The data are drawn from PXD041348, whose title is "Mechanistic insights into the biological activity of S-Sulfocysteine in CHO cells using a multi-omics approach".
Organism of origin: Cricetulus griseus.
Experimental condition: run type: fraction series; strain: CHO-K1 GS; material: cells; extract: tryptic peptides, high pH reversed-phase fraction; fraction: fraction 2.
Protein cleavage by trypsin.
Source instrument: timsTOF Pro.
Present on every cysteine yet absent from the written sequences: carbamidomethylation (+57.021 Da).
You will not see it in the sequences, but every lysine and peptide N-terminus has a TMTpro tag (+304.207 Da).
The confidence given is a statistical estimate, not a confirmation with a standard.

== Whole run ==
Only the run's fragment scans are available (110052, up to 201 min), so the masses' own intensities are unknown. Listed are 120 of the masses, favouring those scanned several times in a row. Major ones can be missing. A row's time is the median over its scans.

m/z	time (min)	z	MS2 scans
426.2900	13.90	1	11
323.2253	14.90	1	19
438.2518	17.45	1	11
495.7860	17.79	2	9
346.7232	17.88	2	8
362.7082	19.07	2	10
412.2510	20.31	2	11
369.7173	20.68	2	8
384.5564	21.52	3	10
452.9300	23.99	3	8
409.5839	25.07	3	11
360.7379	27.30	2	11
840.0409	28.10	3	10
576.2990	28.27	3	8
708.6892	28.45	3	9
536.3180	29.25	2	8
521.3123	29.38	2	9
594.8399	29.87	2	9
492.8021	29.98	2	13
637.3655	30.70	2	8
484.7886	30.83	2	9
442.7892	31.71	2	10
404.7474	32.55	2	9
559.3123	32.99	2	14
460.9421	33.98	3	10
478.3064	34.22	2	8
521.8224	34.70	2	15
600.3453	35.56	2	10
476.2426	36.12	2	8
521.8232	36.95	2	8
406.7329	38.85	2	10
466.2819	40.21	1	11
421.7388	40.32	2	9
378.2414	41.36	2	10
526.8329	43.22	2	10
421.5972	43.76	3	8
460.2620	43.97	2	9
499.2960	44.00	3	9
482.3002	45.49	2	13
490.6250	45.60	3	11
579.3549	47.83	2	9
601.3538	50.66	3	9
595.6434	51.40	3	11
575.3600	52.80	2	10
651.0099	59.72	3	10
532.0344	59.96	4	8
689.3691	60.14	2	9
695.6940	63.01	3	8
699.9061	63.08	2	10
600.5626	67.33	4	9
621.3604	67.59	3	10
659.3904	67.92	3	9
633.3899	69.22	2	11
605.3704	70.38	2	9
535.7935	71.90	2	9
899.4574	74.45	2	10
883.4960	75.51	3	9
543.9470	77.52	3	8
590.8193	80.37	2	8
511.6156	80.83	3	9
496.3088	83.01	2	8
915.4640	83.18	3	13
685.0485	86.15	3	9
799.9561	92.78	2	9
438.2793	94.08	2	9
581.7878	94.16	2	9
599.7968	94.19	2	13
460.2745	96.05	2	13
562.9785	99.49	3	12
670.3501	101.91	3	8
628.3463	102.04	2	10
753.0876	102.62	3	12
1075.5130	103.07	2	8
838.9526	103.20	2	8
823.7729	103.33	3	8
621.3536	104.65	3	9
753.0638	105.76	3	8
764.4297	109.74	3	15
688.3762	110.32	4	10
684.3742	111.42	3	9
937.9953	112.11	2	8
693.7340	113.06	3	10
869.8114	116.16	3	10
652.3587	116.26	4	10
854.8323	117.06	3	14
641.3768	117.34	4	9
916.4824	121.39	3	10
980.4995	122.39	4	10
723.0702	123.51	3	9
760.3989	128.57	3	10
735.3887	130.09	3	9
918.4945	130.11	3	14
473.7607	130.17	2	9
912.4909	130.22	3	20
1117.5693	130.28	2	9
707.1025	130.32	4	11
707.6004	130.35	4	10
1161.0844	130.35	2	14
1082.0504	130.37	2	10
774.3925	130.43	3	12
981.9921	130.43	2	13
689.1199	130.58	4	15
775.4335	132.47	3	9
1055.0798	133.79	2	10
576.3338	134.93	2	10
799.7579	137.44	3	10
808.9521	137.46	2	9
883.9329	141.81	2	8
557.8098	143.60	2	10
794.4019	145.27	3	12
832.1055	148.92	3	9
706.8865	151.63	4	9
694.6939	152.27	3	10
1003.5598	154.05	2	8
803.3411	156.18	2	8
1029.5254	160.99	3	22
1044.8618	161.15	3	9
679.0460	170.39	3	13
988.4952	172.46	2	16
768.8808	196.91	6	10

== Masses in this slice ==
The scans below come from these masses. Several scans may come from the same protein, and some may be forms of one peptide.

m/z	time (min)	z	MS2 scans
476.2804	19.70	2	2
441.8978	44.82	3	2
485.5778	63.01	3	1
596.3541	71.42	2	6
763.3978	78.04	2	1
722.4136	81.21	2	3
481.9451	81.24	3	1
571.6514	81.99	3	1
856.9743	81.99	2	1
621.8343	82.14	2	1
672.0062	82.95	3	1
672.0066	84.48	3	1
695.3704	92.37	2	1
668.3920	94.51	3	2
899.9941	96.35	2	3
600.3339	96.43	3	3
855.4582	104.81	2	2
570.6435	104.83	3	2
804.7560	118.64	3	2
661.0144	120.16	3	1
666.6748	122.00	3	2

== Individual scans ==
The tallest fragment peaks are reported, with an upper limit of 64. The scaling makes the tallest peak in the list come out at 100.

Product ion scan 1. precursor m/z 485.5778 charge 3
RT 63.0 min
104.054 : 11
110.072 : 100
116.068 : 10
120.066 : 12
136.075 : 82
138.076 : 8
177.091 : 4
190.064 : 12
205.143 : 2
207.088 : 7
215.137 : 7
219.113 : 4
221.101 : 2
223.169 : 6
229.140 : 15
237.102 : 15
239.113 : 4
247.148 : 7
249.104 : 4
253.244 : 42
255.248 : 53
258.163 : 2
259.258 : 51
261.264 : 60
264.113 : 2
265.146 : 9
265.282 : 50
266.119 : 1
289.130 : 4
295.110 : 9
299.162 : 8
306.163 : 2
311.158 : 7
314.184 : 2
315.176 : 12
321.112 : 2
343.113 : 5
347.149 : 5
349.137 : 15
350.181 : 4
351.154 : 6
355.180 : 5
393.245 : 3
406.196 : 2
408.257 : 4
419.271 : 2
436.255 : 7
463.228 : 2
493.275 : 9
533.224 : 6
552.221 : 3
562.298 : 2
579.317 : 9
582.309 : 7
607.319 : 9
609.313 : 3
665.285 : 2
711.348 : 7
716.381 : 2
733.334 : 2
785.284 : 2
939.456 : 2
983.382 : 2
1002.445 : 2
Explained peaks: 104.054 imm M, 110.072 imm H, 136.075 imm Y, 289.130 y2-NH3, 306.163 y2, 406.196 ELY internal, 408.257 a1, 436.255 b1, 493.275 b2, 579.317 a3, 582.309 y4, 607.319 b3, 711.348 y5, 1002.445 y8-NH3
First choice: MGNHELYMR (confidence 98%)

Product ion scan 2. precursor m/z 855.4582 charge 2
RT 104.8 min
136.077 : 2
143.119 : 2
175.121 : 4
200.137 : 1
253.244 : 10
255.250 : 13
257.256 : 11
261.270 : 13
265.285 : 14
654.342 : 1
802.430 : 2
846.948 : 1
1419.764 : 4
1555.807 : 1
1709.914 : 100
Explained peaks: 136.077 imm Y, 175.121 y1, 846.948 precursor-NH3++, 1709.914 precursor
First choice: ALGLNIYEQNDR (confidence 60%)

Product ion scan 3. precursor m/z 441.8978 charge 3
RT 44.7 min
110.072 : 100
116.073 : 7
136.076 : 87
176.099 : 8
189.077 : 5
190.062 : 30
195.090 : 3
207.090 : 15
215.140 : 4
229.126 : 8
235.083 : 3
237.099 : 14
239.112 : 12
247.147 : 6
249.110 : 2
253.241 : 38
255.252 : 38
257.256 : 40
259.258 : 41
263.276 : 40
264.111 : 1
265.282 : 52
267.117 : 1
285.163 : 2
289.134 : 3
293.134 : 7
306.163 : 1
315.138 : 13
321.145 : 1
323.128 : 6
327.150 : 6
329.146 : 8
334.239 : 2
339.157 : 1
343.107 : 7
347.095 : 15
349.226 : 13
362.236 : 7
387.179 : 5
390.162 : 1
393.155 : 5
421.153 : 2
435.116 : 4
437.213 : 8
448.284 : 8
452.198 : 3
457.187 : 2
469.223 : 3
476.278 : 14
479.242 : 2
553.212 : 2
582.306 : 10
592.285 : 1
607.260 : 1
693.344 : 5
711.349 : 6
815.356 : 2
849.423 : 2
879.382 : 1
Compared with scan 1, this peptide measures about 131.04 Da lighter. Recurring here: scan 1's y2, y4 and y5. Moved by the same mass: scan 1's b2 to 362.236 (b1 here), b3 to 476.278 (b2 here).
Explained peaks: 110.072 imm H, 136.076 imm Y, 289.134 y2-NH3, 306.163 y2, 334.239 a1, 362.236 b1, 448.284 a2, 452.198 y3-NH3, 469.223 y3, 476.278 b2, 582.306 y4, 693.344 y5-H2O, 711.349 y5
First choice: GNHELYMR (confidence 99%)

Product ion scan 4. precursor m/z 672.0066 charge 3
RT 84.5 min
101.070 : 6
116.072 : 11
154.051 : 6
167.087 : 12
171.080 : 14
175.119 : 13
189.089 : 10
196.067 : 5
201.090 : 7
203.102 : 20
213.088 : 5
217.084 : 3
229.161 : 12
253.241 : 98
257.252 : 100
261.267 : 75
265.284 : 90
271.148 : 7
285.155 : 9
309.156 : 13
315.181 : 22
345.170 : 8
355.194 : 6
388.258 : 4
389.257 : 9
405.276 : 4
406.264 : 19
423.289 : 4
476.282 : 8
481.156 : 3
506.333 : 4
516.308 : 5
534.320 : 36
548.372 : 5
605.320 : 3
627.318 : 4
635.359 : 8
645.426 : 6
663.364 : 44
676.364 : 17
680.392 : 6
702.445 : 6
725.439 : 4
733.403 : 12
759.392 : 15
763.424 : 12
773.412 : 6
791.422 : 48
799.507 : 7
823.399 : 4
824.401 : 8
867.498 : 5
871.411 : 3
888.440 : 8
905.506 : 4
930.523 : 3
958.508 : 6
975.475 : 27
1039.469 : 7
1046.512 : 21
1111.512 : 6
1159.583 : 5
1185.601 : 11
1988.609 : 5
Explained peaks: 101.070 imm Q, 175.119 y1, 406.264 b1, 476.282 y4, 516.308 b2-H2O, 534.320 b2, 605.320 y5, 663.364 b3, 676.364 y6, 763.424 a4, 773.412 b4-H2O, 791.422 b4, 823.399 y7, 888.440 y8-CH4SO, 958.508 b6-NH3, 975.475 y9-CH4SO, 1039.469 y9, 1046.512 y10-CH4SO
First choice: TQEQLASEM(+15.99)AELTSR (confidence 99%)

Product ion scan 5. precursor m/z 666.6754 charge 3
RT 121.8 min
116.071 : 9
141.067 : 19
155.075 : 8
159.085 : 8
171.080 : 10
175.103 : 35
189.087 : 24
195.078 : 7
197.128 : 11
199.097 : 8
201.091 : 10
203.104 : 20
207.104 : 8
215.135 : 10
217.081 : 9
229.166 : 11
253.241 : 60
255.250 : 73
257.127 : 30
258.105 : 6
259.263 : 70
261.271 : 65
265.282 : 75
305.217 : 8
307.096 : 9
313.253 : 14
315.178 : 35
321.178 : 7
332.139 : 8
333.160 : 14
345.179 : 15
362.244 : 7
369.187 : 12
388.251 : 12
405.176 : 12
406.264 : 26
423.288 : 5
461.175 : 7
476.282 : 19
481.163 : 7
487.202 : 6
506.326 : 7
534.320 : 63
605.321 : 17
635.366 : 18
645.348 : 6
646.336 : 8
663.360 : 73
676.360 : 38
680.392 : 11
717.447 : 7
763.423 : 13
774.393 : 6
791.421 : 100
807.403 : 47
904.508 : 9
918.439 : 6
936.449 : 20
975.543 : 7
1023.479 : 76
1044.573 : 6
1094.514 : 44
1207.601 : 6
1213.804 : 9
Against scan 4, this peptide measures about 15.99 Da lighter. Recurring here: that scan's b1, b2, b3, b4, y4, y5 and y6. Moved by the same mass: scan 4's y7 to 807.403, y9 to 1023.479.
Explained peaks: 189.087 TS internal, 217.081 SE internal, 305.217 cleaved tag, 406.264 b1, 476.282 y4, 506.326 a2, 534.320 b2, 605.321 y5, 635.366 a3, 645.348 b3-H2O, 646.336 b3-NH3, 663.360 b3, 676.360 y6, 763.423 a4, 774.393 b4-NH3, 791.421 b4, 807.403 y7, 904.508 b5, 918.439 y8-H2O, 936.449 y8, 975.543 b6, 1023.479 y9, 1044.573 b7-H2O, 1094.514 y10, 1207.601 y11
First choice: TQEQLASEMAELTSR (confidence 99%)

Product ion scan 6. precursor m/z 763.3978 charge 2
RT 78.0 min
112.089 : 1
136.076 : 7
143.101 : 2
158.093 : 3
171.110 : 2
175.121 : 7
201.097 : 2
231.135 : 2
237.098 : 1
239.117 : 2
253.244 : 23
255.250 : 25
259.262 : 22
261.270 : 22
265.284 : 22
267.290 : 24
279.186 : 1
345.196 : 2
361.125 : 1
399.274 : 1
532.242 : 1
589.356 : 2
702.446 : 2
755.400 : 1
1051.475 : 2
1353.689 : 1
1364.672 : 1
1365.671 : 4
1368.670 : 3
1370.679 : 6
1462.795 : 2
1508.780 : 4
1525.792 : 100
Explained peaks: 136.076 imm Y, 158.093 y1-NH3, 175.121 y1, 532.242 y4, 589.356 b3, 702.446 b4, 1051.475 y8, 1525.792 precursor
First choice: GLNIYEQNDR (confidence 85%)

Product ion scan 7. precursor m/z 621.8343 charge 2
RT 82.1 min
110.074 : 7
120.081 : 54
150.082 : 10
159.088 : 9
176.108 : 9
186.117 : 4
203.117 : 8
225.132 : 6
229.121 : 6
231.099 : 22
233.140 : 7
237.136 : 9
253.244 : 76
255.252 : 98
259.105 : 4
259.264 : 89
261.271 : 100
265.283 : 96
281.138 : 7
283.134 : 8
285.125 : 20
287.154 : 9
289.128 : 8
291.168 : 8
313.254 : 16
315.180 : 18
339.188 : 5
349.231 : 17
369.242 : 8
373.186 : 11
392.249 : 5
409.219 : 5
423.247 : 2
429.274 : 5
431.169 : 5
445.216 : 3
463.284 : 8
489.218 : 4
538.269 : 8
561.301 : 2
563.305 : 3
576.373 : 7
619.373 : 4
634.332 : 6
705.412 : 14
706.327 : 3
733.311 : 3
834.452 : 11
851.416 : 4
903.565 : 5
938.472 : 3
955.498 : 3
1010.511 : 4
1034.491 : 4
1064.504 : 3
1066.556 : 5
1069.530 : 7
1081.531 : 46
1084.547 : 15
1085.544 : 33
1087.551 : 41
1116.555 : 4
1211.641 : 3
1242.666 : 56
Explained peaks: 120.081 imm F, 392.249 b1, 409.219 y3, 463.284 b2, 538.269 y4, 576.373 b3, 705.412 b4, 834.452 b5, 851.416 y7, 1242.666 precursor
First choice: SALEEFSR (confidence 90%)

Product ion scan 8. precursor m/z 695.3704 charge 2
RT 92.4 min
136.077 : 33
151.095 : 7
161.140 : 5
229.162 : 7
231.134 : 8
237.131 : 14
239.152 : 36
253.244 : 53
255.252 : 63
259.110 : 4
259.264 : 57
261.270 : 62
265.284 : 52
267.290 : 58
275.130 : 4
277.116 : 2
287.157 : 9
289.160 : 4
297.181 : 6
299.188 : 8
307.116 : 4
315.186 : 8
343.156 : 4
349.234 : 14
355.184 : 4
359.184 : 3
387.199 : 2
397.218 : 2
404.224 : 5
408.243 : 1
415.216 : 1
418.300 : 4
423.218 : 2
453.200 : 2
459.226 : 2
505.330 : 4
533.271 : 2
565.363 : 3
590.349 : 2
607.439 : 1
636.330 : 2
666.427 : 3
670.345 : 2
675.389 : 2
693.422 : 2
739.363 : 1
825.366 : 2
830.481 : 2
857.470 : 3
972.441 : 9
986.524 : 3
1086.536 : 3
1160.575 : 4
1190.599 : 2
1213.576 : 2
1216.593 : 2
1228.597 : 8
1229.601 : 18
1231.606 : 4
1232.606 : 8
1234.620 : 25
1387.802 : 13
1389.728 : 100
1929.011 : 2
Explained peaks: 136.077 imm Y, 387.199 y3-NH3, 404.224 y3, 418.300 b1, 533.271 y4, 565.363 b2, 666.427 a3, 825.366 y6, 857.470 b4, 972.441 y7, 986.524 b5, 1389.728 precursor
First choice: IFEYETQR (confidence 90%)

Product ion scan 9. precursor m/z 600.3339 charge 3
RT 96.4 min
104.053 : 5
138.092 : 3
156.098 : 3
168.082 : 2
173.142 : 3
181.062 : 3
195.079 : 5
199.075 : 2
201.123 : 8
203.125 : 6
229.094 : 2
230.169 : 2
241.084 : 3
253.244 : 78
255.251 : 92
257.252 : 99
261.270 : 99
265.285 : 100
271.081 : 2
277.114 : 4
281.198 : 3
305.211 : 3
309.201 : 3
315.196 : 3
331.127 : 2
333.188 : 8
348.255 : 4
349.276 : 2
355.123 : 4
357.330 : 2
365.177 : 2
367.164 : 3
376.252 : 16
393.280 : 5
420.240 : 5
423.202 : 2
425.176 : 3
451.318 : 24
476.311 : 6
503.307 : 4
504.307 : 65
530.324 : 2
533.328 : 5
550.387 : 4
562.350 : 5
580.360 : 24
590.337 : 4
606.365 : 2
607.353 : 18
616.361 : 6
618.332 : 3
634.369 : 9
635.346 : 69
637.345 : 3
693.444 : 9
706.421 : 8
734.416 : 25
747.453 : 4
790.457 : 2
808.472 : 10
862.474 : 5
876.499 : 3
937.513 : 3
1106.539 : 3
Explained peaks: 104.053 imm M, 305.211 cleaved tag, 348.255 a1, 376.252 b1, 451.318 y1, 476.311 a2, 504.307 b2, 562.350 y2-H2O, 580.360 y2, 607.353 a3, 635.346 b3, 693.444 y3, 706.421 a4, 734.416 b4, 790.457 y4-H2O, 808.472 y4, 862.474 b5, 937.513 y5, 1106.539 b7
First choice: AQMVQEDLEK (confidence 99%)

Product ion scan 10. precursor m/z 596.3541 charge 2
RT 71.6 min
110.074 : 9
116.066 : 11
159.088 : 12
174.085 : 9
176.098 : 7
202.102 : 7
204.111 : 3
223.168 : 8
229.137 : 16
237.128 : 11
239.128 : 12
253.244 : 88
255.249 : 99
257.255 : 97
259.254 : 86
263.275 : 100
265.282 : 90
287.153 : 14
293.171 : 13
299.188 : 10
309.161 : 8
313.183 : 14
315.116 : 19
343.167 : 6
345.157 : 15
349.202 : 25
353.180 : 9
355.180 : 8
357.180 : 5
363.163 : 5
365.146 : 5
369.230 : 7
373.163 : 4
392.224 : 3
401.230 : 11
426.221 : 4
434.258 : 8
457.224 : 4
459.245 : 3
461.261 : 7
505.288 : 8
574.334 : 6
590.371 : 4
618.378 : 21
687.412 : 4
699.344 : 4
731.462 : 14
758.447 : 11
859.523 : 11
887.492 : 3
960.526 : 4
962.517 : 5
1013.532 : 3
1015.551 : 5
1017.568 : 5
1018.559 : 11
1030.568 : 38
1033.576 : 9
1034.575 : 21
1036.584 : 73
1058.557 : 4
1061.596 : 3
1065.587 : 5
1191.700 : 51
Explained peaks: 434.258 b1, 505.288 b2, 574.334 y5, 618.378 b3, 687.412 y6, 731.462 b4, 758.447 y7, 859.523 b5, 1191.700 precursor
First choice: EALLQASR (confidence 90%)

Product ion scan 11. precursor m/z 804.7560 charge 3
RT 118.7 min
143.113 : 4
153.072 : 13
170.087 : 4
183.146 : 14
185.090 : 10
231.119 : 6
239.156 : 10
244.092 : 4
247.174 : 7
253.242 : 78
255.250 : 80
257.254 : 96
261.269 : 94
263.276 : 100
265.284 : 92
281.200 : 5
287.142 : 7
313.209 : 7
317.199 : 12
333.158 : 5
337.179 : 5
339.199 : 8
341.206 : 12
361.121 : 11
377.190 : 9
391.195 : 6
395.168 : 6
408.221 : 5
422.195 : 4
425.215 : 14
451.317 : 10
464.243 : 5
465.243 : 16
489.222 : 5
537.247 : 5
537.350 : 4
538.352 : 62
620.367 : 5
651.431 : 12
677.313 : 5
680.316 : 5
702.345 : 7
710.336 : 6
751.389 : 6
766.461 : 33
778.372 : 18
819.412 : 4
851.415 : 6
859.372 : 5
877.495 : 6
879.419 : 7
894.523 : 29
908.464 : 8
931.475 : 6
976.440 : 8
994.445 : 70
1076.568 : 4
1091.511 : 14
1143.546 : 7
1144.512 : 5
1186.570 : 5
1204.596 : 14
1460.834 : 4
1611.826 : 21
Explained peaks: 451.317 y1, 465.243 b1, 538.352 y2, 651.431 y3, 677.313 b3, 766.461 y4, 778.372 b4, 877.495 y5-NH3, 879.419 b5, 894.523 y5, 976.440 b6-H2O, 994.445 b6, 1091.511 b7, 1186.570 b8-H2O, 1204.596 b8
First choice: CPDTTDPLQSVQDISK (confidence 99%)

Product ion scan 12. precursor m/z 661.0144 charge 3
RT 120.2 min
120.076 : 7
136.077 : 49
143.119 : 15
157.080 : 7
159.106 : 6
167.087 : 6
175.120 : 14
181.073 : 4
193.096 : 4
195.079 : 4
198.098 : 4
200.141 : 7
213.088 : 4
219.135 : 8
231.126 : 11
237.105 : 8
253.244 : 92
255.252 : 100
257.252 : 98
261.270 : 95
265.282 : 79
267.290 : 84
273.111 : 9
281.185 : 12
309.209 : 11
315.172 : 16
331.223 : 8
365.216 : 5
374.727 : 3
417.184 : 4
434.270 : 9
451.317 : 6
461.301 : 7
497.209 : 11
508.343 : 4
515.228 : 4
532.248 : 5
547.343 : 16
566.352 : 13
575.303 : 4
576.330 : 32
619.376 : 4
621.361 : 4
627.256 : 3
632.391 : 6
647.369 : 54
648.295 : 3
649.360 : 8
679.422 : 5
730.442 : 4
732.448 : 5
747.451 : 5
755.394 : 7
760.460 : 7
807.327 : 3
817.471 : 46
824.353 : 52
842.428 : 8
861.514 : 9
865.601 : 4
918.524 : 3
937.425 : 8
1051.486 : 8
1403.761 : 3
Against scan 6, this peptide measures about 455.24 Da heavier. Shared peaks include that scan's y1, y4 and y8.
Explained peaks: 136.077 imm Y, 175.120 y1, 461.301 b2, 515.228 y4-NH3, 532.248 y4, 576.330 b3, 619.376 a4, 647.369 b4, 760.460 b5, 807.327 y6-NH3, 817.471 b6, 824.353 y6, 937.425 y7, 1051.486 y8
First choice: GVDALGLNIYEQNDR (confidence 99%)

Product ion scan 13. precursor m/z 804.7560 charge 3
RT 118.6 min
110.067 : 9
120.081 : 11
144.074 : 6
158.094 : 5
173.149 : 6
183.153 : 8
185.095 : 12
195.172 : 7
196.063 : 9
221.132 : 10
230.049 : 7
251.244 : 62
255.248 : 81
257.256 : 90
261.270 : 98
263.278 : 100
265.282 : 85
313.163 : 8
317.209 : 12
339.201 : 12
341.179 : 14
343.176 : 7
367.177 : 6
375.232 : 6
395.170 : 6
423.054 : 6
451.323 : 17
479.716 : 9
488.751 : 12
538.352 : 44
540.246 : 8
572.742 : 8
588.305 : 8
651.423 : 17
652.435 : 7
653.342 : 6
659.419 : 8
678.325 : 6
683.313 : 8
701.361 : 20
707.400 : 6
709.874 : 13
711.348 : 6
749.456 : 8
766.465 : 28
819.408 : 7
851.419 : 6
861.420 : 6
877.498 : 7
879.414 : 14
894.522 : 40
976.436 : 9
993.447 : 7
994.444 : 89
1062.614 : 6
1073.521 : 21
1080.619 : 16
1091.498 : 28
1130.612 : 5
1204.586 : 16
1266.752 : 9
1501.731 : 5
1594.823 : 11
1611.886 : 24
The same precursor as scan 11 and at about the same time. The peaks in common include scan 11's b5, b6, b7, b8, y1, y2, y4 and y5.
Explained peaks: 339.201 PLQ internal, 451.323 y1, 538.352 y2, 766.465 y4, 861.420 b5-H2O, 877.498 y5-NH3, 879.414 b5, 894.522 y5, 976.436 b6-H2O, 994.444 b6, 1062.614 y7-H2O, 1080.619 y7, 1091.498 b7, 1204.586 b8, 1501.731 b11-NH3
First choice: CPDTTDPLQSVQDISK (confidence 99%)

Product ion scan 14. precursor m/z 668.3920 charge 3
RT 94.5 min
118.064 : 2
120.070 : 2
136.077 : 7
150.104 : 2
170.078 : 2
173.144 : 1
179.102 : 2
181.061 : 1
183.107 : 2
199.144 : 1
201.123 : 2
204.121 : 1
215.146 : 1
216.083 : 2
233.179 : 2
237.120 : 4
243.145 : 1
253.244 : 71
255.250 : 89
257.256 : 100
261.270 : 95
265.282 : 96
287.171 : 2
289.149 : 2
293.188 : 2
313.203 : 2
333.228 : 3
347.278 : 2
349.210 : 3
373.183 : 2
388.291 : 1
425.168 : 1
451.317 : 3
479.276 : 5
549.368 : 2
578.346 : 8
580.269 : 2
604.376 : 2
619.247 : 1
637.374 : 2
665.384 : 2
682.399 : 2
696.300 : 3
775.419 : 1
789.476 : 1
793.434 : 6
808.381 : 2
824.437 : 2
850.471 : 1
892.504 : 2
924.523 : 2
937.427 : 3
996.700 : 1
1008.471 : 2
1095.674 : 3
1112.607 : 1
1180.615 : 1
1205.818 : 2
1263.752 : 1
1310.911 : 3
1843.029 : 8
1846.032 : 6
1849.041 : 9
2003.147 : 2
Explained peaks: -
First choice: unknown

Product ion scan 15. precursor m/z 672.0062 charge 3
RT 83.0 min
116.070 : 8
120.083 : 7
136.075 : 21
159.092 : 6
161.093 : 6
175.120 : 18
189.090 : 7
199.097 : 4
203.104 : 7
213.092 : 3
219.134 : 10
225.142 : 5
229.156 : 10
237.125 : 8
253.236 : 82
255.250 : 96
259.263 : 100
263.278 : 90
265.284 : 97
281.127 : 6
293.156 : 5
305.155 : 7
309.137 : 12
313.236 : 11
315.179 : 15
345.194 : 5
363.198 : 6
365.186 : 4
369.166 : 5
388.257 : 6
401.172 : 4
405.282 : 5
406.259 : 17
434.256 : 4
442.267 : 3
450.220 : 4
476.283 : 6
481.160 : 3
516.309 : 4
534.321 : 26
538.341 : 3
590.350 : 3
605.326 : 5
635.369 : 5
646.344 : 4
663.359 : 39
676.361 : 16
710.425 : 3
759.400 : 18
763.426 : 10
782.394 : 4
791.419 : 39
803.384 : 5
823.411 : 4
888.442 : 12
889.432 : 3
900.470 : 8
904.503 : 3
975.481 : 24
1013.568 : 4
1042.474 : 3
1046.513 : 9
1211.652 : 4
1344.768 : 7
The same precursor as scan 4, but 2 min earlier. Shared peaks include scan 4's b1, b2, b3, b4, y1, y4, y5 and y6.
Explained peaks: 175.120 y1, 363.198 y3, 406.259 b1, 476.283 y4, 516.309 b2-H2O, 534.321 b2, 605.326 y5, 635.369 a3, 646.344 b3-NH3, 663.359 b3, 676.361 y6, 759.400 y7-CH4SO, 763.426 a4, 791.419 b4, 888.442 y8-CH4SO, 904.503 b5, 1046.513 y10-CH4SO
First choice: TQEQLASEM(+15.99)AELTSR (confidence 99%)

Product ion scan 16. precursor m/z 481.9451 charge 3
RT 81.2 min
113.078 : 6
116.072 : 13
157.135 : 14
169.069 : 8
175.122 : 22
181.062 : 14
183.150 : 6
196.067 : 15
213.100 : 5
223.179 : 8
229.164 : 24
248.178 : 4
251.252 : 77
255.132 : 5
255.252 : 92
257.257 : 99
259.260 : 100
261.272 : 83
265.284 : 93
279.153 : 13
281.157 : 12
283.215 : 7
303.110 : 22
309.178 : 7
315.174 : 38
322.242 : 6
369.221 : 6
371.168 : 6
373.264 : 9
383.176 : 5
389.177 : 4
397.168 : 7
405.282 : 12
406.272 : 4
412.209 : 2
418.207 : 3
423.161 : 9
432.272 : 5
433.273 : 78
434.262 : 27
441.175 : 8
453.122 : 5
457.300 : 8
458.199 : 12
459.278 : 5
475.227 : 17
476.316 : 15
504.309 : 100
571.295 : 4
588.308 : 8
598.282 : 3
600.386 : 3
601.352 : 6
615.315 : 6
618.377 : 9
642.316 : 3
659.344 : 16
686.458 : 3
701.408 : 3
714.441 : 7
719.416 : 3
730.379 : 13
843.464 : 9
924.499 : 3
Explained peaks: 175.122 y1, 405.282 a1, 418.207 y3, 433.273 b1, 458.199 y4-NH3, 475.227 y4, 476.316 a2, 504.309 b2, 588.308 y5, 601.352 b3, 642.316 y6-NH3, 659.344 y6, 714.441 b4, 730.379 y7, 843.464 y8
First choice: QAPIAALGQDR (confidence 99%)

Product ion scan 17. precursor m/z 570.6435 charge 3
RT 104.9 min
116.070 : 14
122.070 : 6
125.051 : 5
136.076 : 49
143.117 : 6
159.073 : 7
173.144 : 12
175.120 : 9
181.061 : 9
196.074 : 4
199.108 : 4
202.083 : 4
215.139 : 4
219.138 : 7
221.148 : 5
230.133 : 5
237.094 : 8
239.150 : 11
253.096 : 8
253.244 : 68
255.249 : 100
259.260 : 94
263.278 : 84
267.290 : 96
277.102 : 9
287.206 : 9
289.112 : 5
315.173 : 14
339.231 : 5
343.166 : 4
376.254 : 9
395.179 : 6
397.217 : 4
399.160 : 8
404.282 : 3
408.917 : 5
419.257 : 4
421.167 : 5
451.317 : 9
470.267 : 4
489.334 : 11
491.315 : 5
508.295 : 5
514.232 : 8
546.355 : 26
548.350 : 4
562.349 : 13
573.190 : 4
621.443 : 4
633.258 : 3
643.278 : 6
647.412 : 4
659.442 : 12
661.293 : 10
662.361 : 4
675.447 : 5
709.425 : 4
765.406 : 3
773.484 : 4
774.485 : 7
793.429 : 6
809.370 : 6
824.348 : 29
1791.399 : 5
Relative to scan 12, the neutral mass is about 271.11 Da lighter. Shared peaks include scan 12's y1 and y6. Moved by the same mass: that scan's b4 to 376.254 (b1 here), b6 to 546.355 (b3 here).
Explained peaks: 136.076 imm Y, 175.120 y1, 376.254 b1, 489.334 b2, 514.232 y4-H2O, 546.355 b3, 643.278 y5-H2O, 659.442 b4, 661.293 y5, 773.484 b5, 824.348 y6
First choice: ALGLNIYEQNDR (confidence 99%)

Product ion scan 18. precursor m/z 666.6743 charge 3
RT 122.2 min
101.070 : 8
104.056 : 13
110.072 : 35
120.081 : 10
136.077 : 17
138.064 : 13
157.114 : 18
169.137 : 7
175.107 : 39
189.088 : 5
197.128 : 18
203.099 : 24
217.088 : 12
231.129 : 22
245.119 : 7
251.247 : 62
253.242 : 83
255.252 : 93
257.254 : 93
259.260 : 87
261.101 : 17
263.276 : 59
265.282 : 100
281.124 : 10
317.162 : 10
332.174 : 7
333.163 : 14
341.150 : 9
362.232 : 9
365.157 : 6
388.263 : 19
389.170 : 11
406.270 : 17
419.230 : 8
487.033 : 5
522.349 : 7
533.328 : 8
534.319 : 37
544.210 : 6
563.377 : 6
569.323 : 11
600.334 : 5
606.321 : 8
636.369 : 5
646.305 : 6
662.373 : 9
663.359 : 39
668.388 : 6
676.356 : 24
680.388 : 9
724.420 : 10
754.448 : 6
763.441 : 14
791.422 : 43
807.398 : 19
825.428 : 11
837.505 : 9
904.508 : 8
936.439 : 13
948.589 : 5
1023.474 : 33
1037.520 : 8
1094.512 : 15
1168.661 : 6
Same precursor as scan 5 and at about the same time. Recurring here: scan 5's b3, b4, b5, y6, y7, y8, y9 and y10.
Explained peaks: 101.070 imm Q, 406.270 b1, 534.319 b2, 663.359 b3, 676.356 y6, 791.422 b4, 807.398 y7, 904.508 b5, 936.439 y8, 1023.474 y9, 1094.512 y10
First choice: TQEQLASEMAELTSR (confidence 99%)

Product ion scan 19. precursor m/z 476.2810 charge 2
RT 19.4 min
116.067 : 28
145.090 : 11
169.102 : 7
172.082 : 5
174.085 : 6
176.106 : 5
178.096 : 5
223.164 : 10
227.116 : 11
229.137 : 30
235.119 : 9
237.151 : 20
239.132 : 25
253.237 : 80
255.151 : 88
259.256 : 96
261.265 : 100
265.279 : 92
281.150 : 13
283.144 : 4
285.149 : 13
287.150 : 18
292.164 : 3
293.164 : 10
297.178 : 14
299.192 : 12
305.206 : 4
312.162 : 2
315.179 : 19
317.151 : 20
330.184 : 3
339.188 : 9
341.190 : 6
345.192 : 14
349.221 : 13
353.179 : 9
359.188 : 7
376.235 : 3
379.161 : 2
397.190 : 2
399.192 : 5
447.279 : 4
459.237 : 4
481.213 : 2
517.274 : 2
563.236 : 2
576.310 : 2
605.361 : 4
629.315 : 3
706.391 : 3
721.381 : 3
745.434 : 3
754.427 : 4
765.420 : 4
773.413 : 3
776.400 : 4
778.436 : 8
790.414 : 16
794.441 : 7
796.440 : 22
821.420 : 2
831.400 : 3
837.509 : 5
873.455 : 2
Explained peaks: 576.310 y6, 605.361 b4
First choice: AAASATR (confidence 90%)

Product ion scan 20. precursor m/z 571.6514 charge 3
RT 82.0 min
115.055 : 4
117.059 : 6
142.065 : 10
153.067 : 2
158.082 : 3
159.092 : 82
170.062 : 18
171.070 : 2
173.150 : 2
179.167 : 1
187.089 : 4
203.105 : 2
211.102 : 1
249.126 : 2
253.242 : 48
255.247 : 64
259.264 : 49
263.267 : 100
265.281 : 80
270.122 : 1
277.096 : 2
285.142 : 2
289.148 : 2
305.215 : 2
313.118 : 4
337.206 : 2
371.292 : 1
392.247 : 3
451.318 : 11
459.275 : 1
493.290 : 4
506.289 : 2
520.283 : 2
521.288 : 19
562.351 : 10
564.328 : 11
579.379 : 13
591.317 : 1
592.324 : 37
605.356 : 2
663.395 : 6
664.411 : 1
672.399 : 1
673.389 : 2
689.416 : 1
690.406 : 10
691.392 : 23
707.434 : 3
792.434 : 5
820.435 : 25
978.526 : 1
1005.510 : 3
Explained peaks: 159.092 imm W, 305.215 cleaved tag, 392.247 b1, 451.318 y1, 493.290 a2, 521.288 b2, 562.351 y2-NH3, 564.328 a3, 579.379 y2, 592.324 b3, 663.395 a4, 690.406 y3-NH3, 691.392 b4, 707.434 y3, 792.434 a5, 820.435 b5
First choice: SEAVEWQQK (confidence 99%)

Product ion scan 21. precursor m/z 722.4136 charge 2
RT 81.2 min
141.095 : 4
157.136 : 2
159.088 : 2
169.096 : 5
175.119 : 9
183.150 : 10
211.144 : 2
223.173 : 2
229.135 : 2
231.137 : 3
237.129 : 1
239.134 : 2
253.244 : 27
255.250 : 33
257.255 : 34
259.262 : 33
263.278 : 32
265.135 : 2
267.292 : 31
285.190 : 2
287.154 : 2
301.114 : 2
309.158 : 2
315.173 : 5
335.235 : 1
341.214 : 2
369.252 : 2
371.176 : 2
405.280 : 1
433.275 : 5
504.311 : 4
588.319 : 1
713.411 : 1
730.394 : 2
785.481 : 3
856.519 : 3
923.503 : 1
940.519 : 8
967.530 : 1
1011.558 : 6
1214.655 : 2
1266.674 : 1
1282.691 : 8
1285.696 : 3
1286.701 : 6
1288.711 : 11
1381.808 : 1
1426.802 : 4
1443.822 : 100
Same neutral mass as scan 16, at another charge and at about the same time. Shared peaks include that scan's b1, b2, y1, y5 and y7.
Explained peaks: 175.119 y1, 405.280 a1, 433.275 b1, 504.311 b2, 588.319 y5, 713.411 precursor-H2O++, 730.394 y7, 785.481 b5, 856.519 b6, 923.503 y9-NH3, 940.519 y9, 1011.558 y10, 1443.822 precursor
First choice: QAPIAALGQDR (confidence 90%)

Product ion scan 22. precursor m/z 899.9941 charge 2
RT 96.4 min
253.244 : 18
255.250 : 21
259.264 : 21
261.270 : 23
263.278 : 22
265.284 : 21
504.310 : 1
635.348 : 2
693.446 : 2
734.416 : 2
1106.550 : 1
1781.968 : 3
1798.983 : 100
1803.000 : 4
Same neutral mass as scan 9, in a different charge state and at about the same time. Shared peaks include scan 9's b2, b3, b4, b7 and y3.
Explained peaks: 504.310 b2, 635.348 b3, 693.446 y3, 734.416 b4, 1106.550 b7, 1798.983 precursor
First choice: AQMVQEDLEK (confidence 90%)

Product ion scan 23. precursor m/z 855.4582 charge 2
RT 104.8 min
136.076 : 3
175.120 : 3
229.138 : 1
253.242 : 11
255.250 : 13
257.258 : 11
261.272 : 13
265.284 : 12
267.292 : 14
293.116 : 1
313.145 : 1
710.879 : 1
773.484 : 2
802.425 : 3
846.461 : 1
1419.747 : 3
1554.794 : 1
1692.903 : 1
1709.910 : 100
Explained peaks: 136.076 imm Y, 175.120 y1, 773.484 b5, 846.461 precursor-H2O++, 1709.910 precursor
First choice: ALGLNIYEQNDR (confidence 60%)

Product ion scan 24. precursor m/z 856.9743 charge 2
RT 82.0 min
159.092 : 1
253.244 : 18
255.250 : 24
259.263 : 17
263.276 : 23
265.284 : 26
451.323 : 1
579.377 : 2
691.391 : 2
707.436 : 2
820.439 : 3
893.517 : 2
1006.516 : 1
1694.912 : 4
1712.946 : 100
Same neutral mass as scan 20, at another charge and at about the same time. Shared peaks include scan 20's b4, b5, y1, y2 and y3.
Explained peaks: 159.092 imm W, 451.323 y1, 579.377 y2, 691.391 b4, 707.436 y3, 820.439 b5, 893.517 y4, 1006.516 b6, 1712.946 precursor
First choice: SEAVEWQQK (confidence 90%)

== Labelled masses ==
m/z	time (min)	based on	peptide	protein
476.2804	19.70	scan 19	AAASATR	Smarcc2
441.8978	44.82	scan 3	GNHELYMR	Msn
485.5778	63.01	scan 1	MGNHELYMR	Msn
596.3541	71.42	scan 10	EALLQASR	Msn
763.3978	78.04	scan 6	GLNIYEQNDR	Msn
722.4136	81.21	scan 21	QAPIAALGQDR	Emd
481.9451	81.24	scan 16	QAPIAALGQDR	Emd
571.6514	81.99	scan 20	SEAVEWQQK	Msn
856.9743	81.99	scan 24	SEAVEWQQK	Msn
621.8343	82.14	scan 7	SALEEFSR	Smarcc2
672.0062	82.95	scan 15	TQEQLASEM(+15.99)AELTSR	Msn
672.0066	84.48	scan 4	TQEQLASEM(+15.99)AELTSR	Msn
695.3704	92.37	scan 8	IFEYETQR	Emd
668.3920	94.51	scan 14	unknown	-
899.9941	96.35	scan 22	AQMVQEDLEK	Msn
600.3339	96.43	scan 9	AQMVQEDLEK	Msn
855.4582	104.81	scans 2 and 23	ALGLNIYEQNDR (uncertain)	Msn, if the peptide is right
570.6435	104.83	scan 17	ALGLNIYEQNDR	Msn
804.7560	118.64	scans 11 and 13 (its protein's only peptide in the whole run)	CPDTTDPLQSVQDISK	Myo9a (rests on one peptide)
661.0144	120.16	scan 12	GVDALGLNIYEQNDR	Msn
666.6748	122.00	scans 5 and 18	TQEQLASEMAELTSR	Msn

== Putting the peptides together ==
- Scans 1, 3, 4, 5, 6, 9, 10, 12, 15, 17, 18, 20, 22 and 24: 9 peptides of Moesin (Msn, A0A8C2N5H4). These scans cover residues 219-233, 285-293, 401-408, 413-427 and 440-458 of its 577 residues. Scans 2 and 23 may belong here too.
- Scans 7 and 19: 2 peptides of SWI/SNF complex subunit SMARCC2 isoform X14 (Smarcc2, A0A9J7F6I4). These scans cover residues 629-635 and 731-738 of its 1245 residues.
- Scans 8, 16 and 21: 2 peptides of Emerin (Emd, A0A061HX07). These scans cover residues 38-45 and 212-222 of its 259 residues.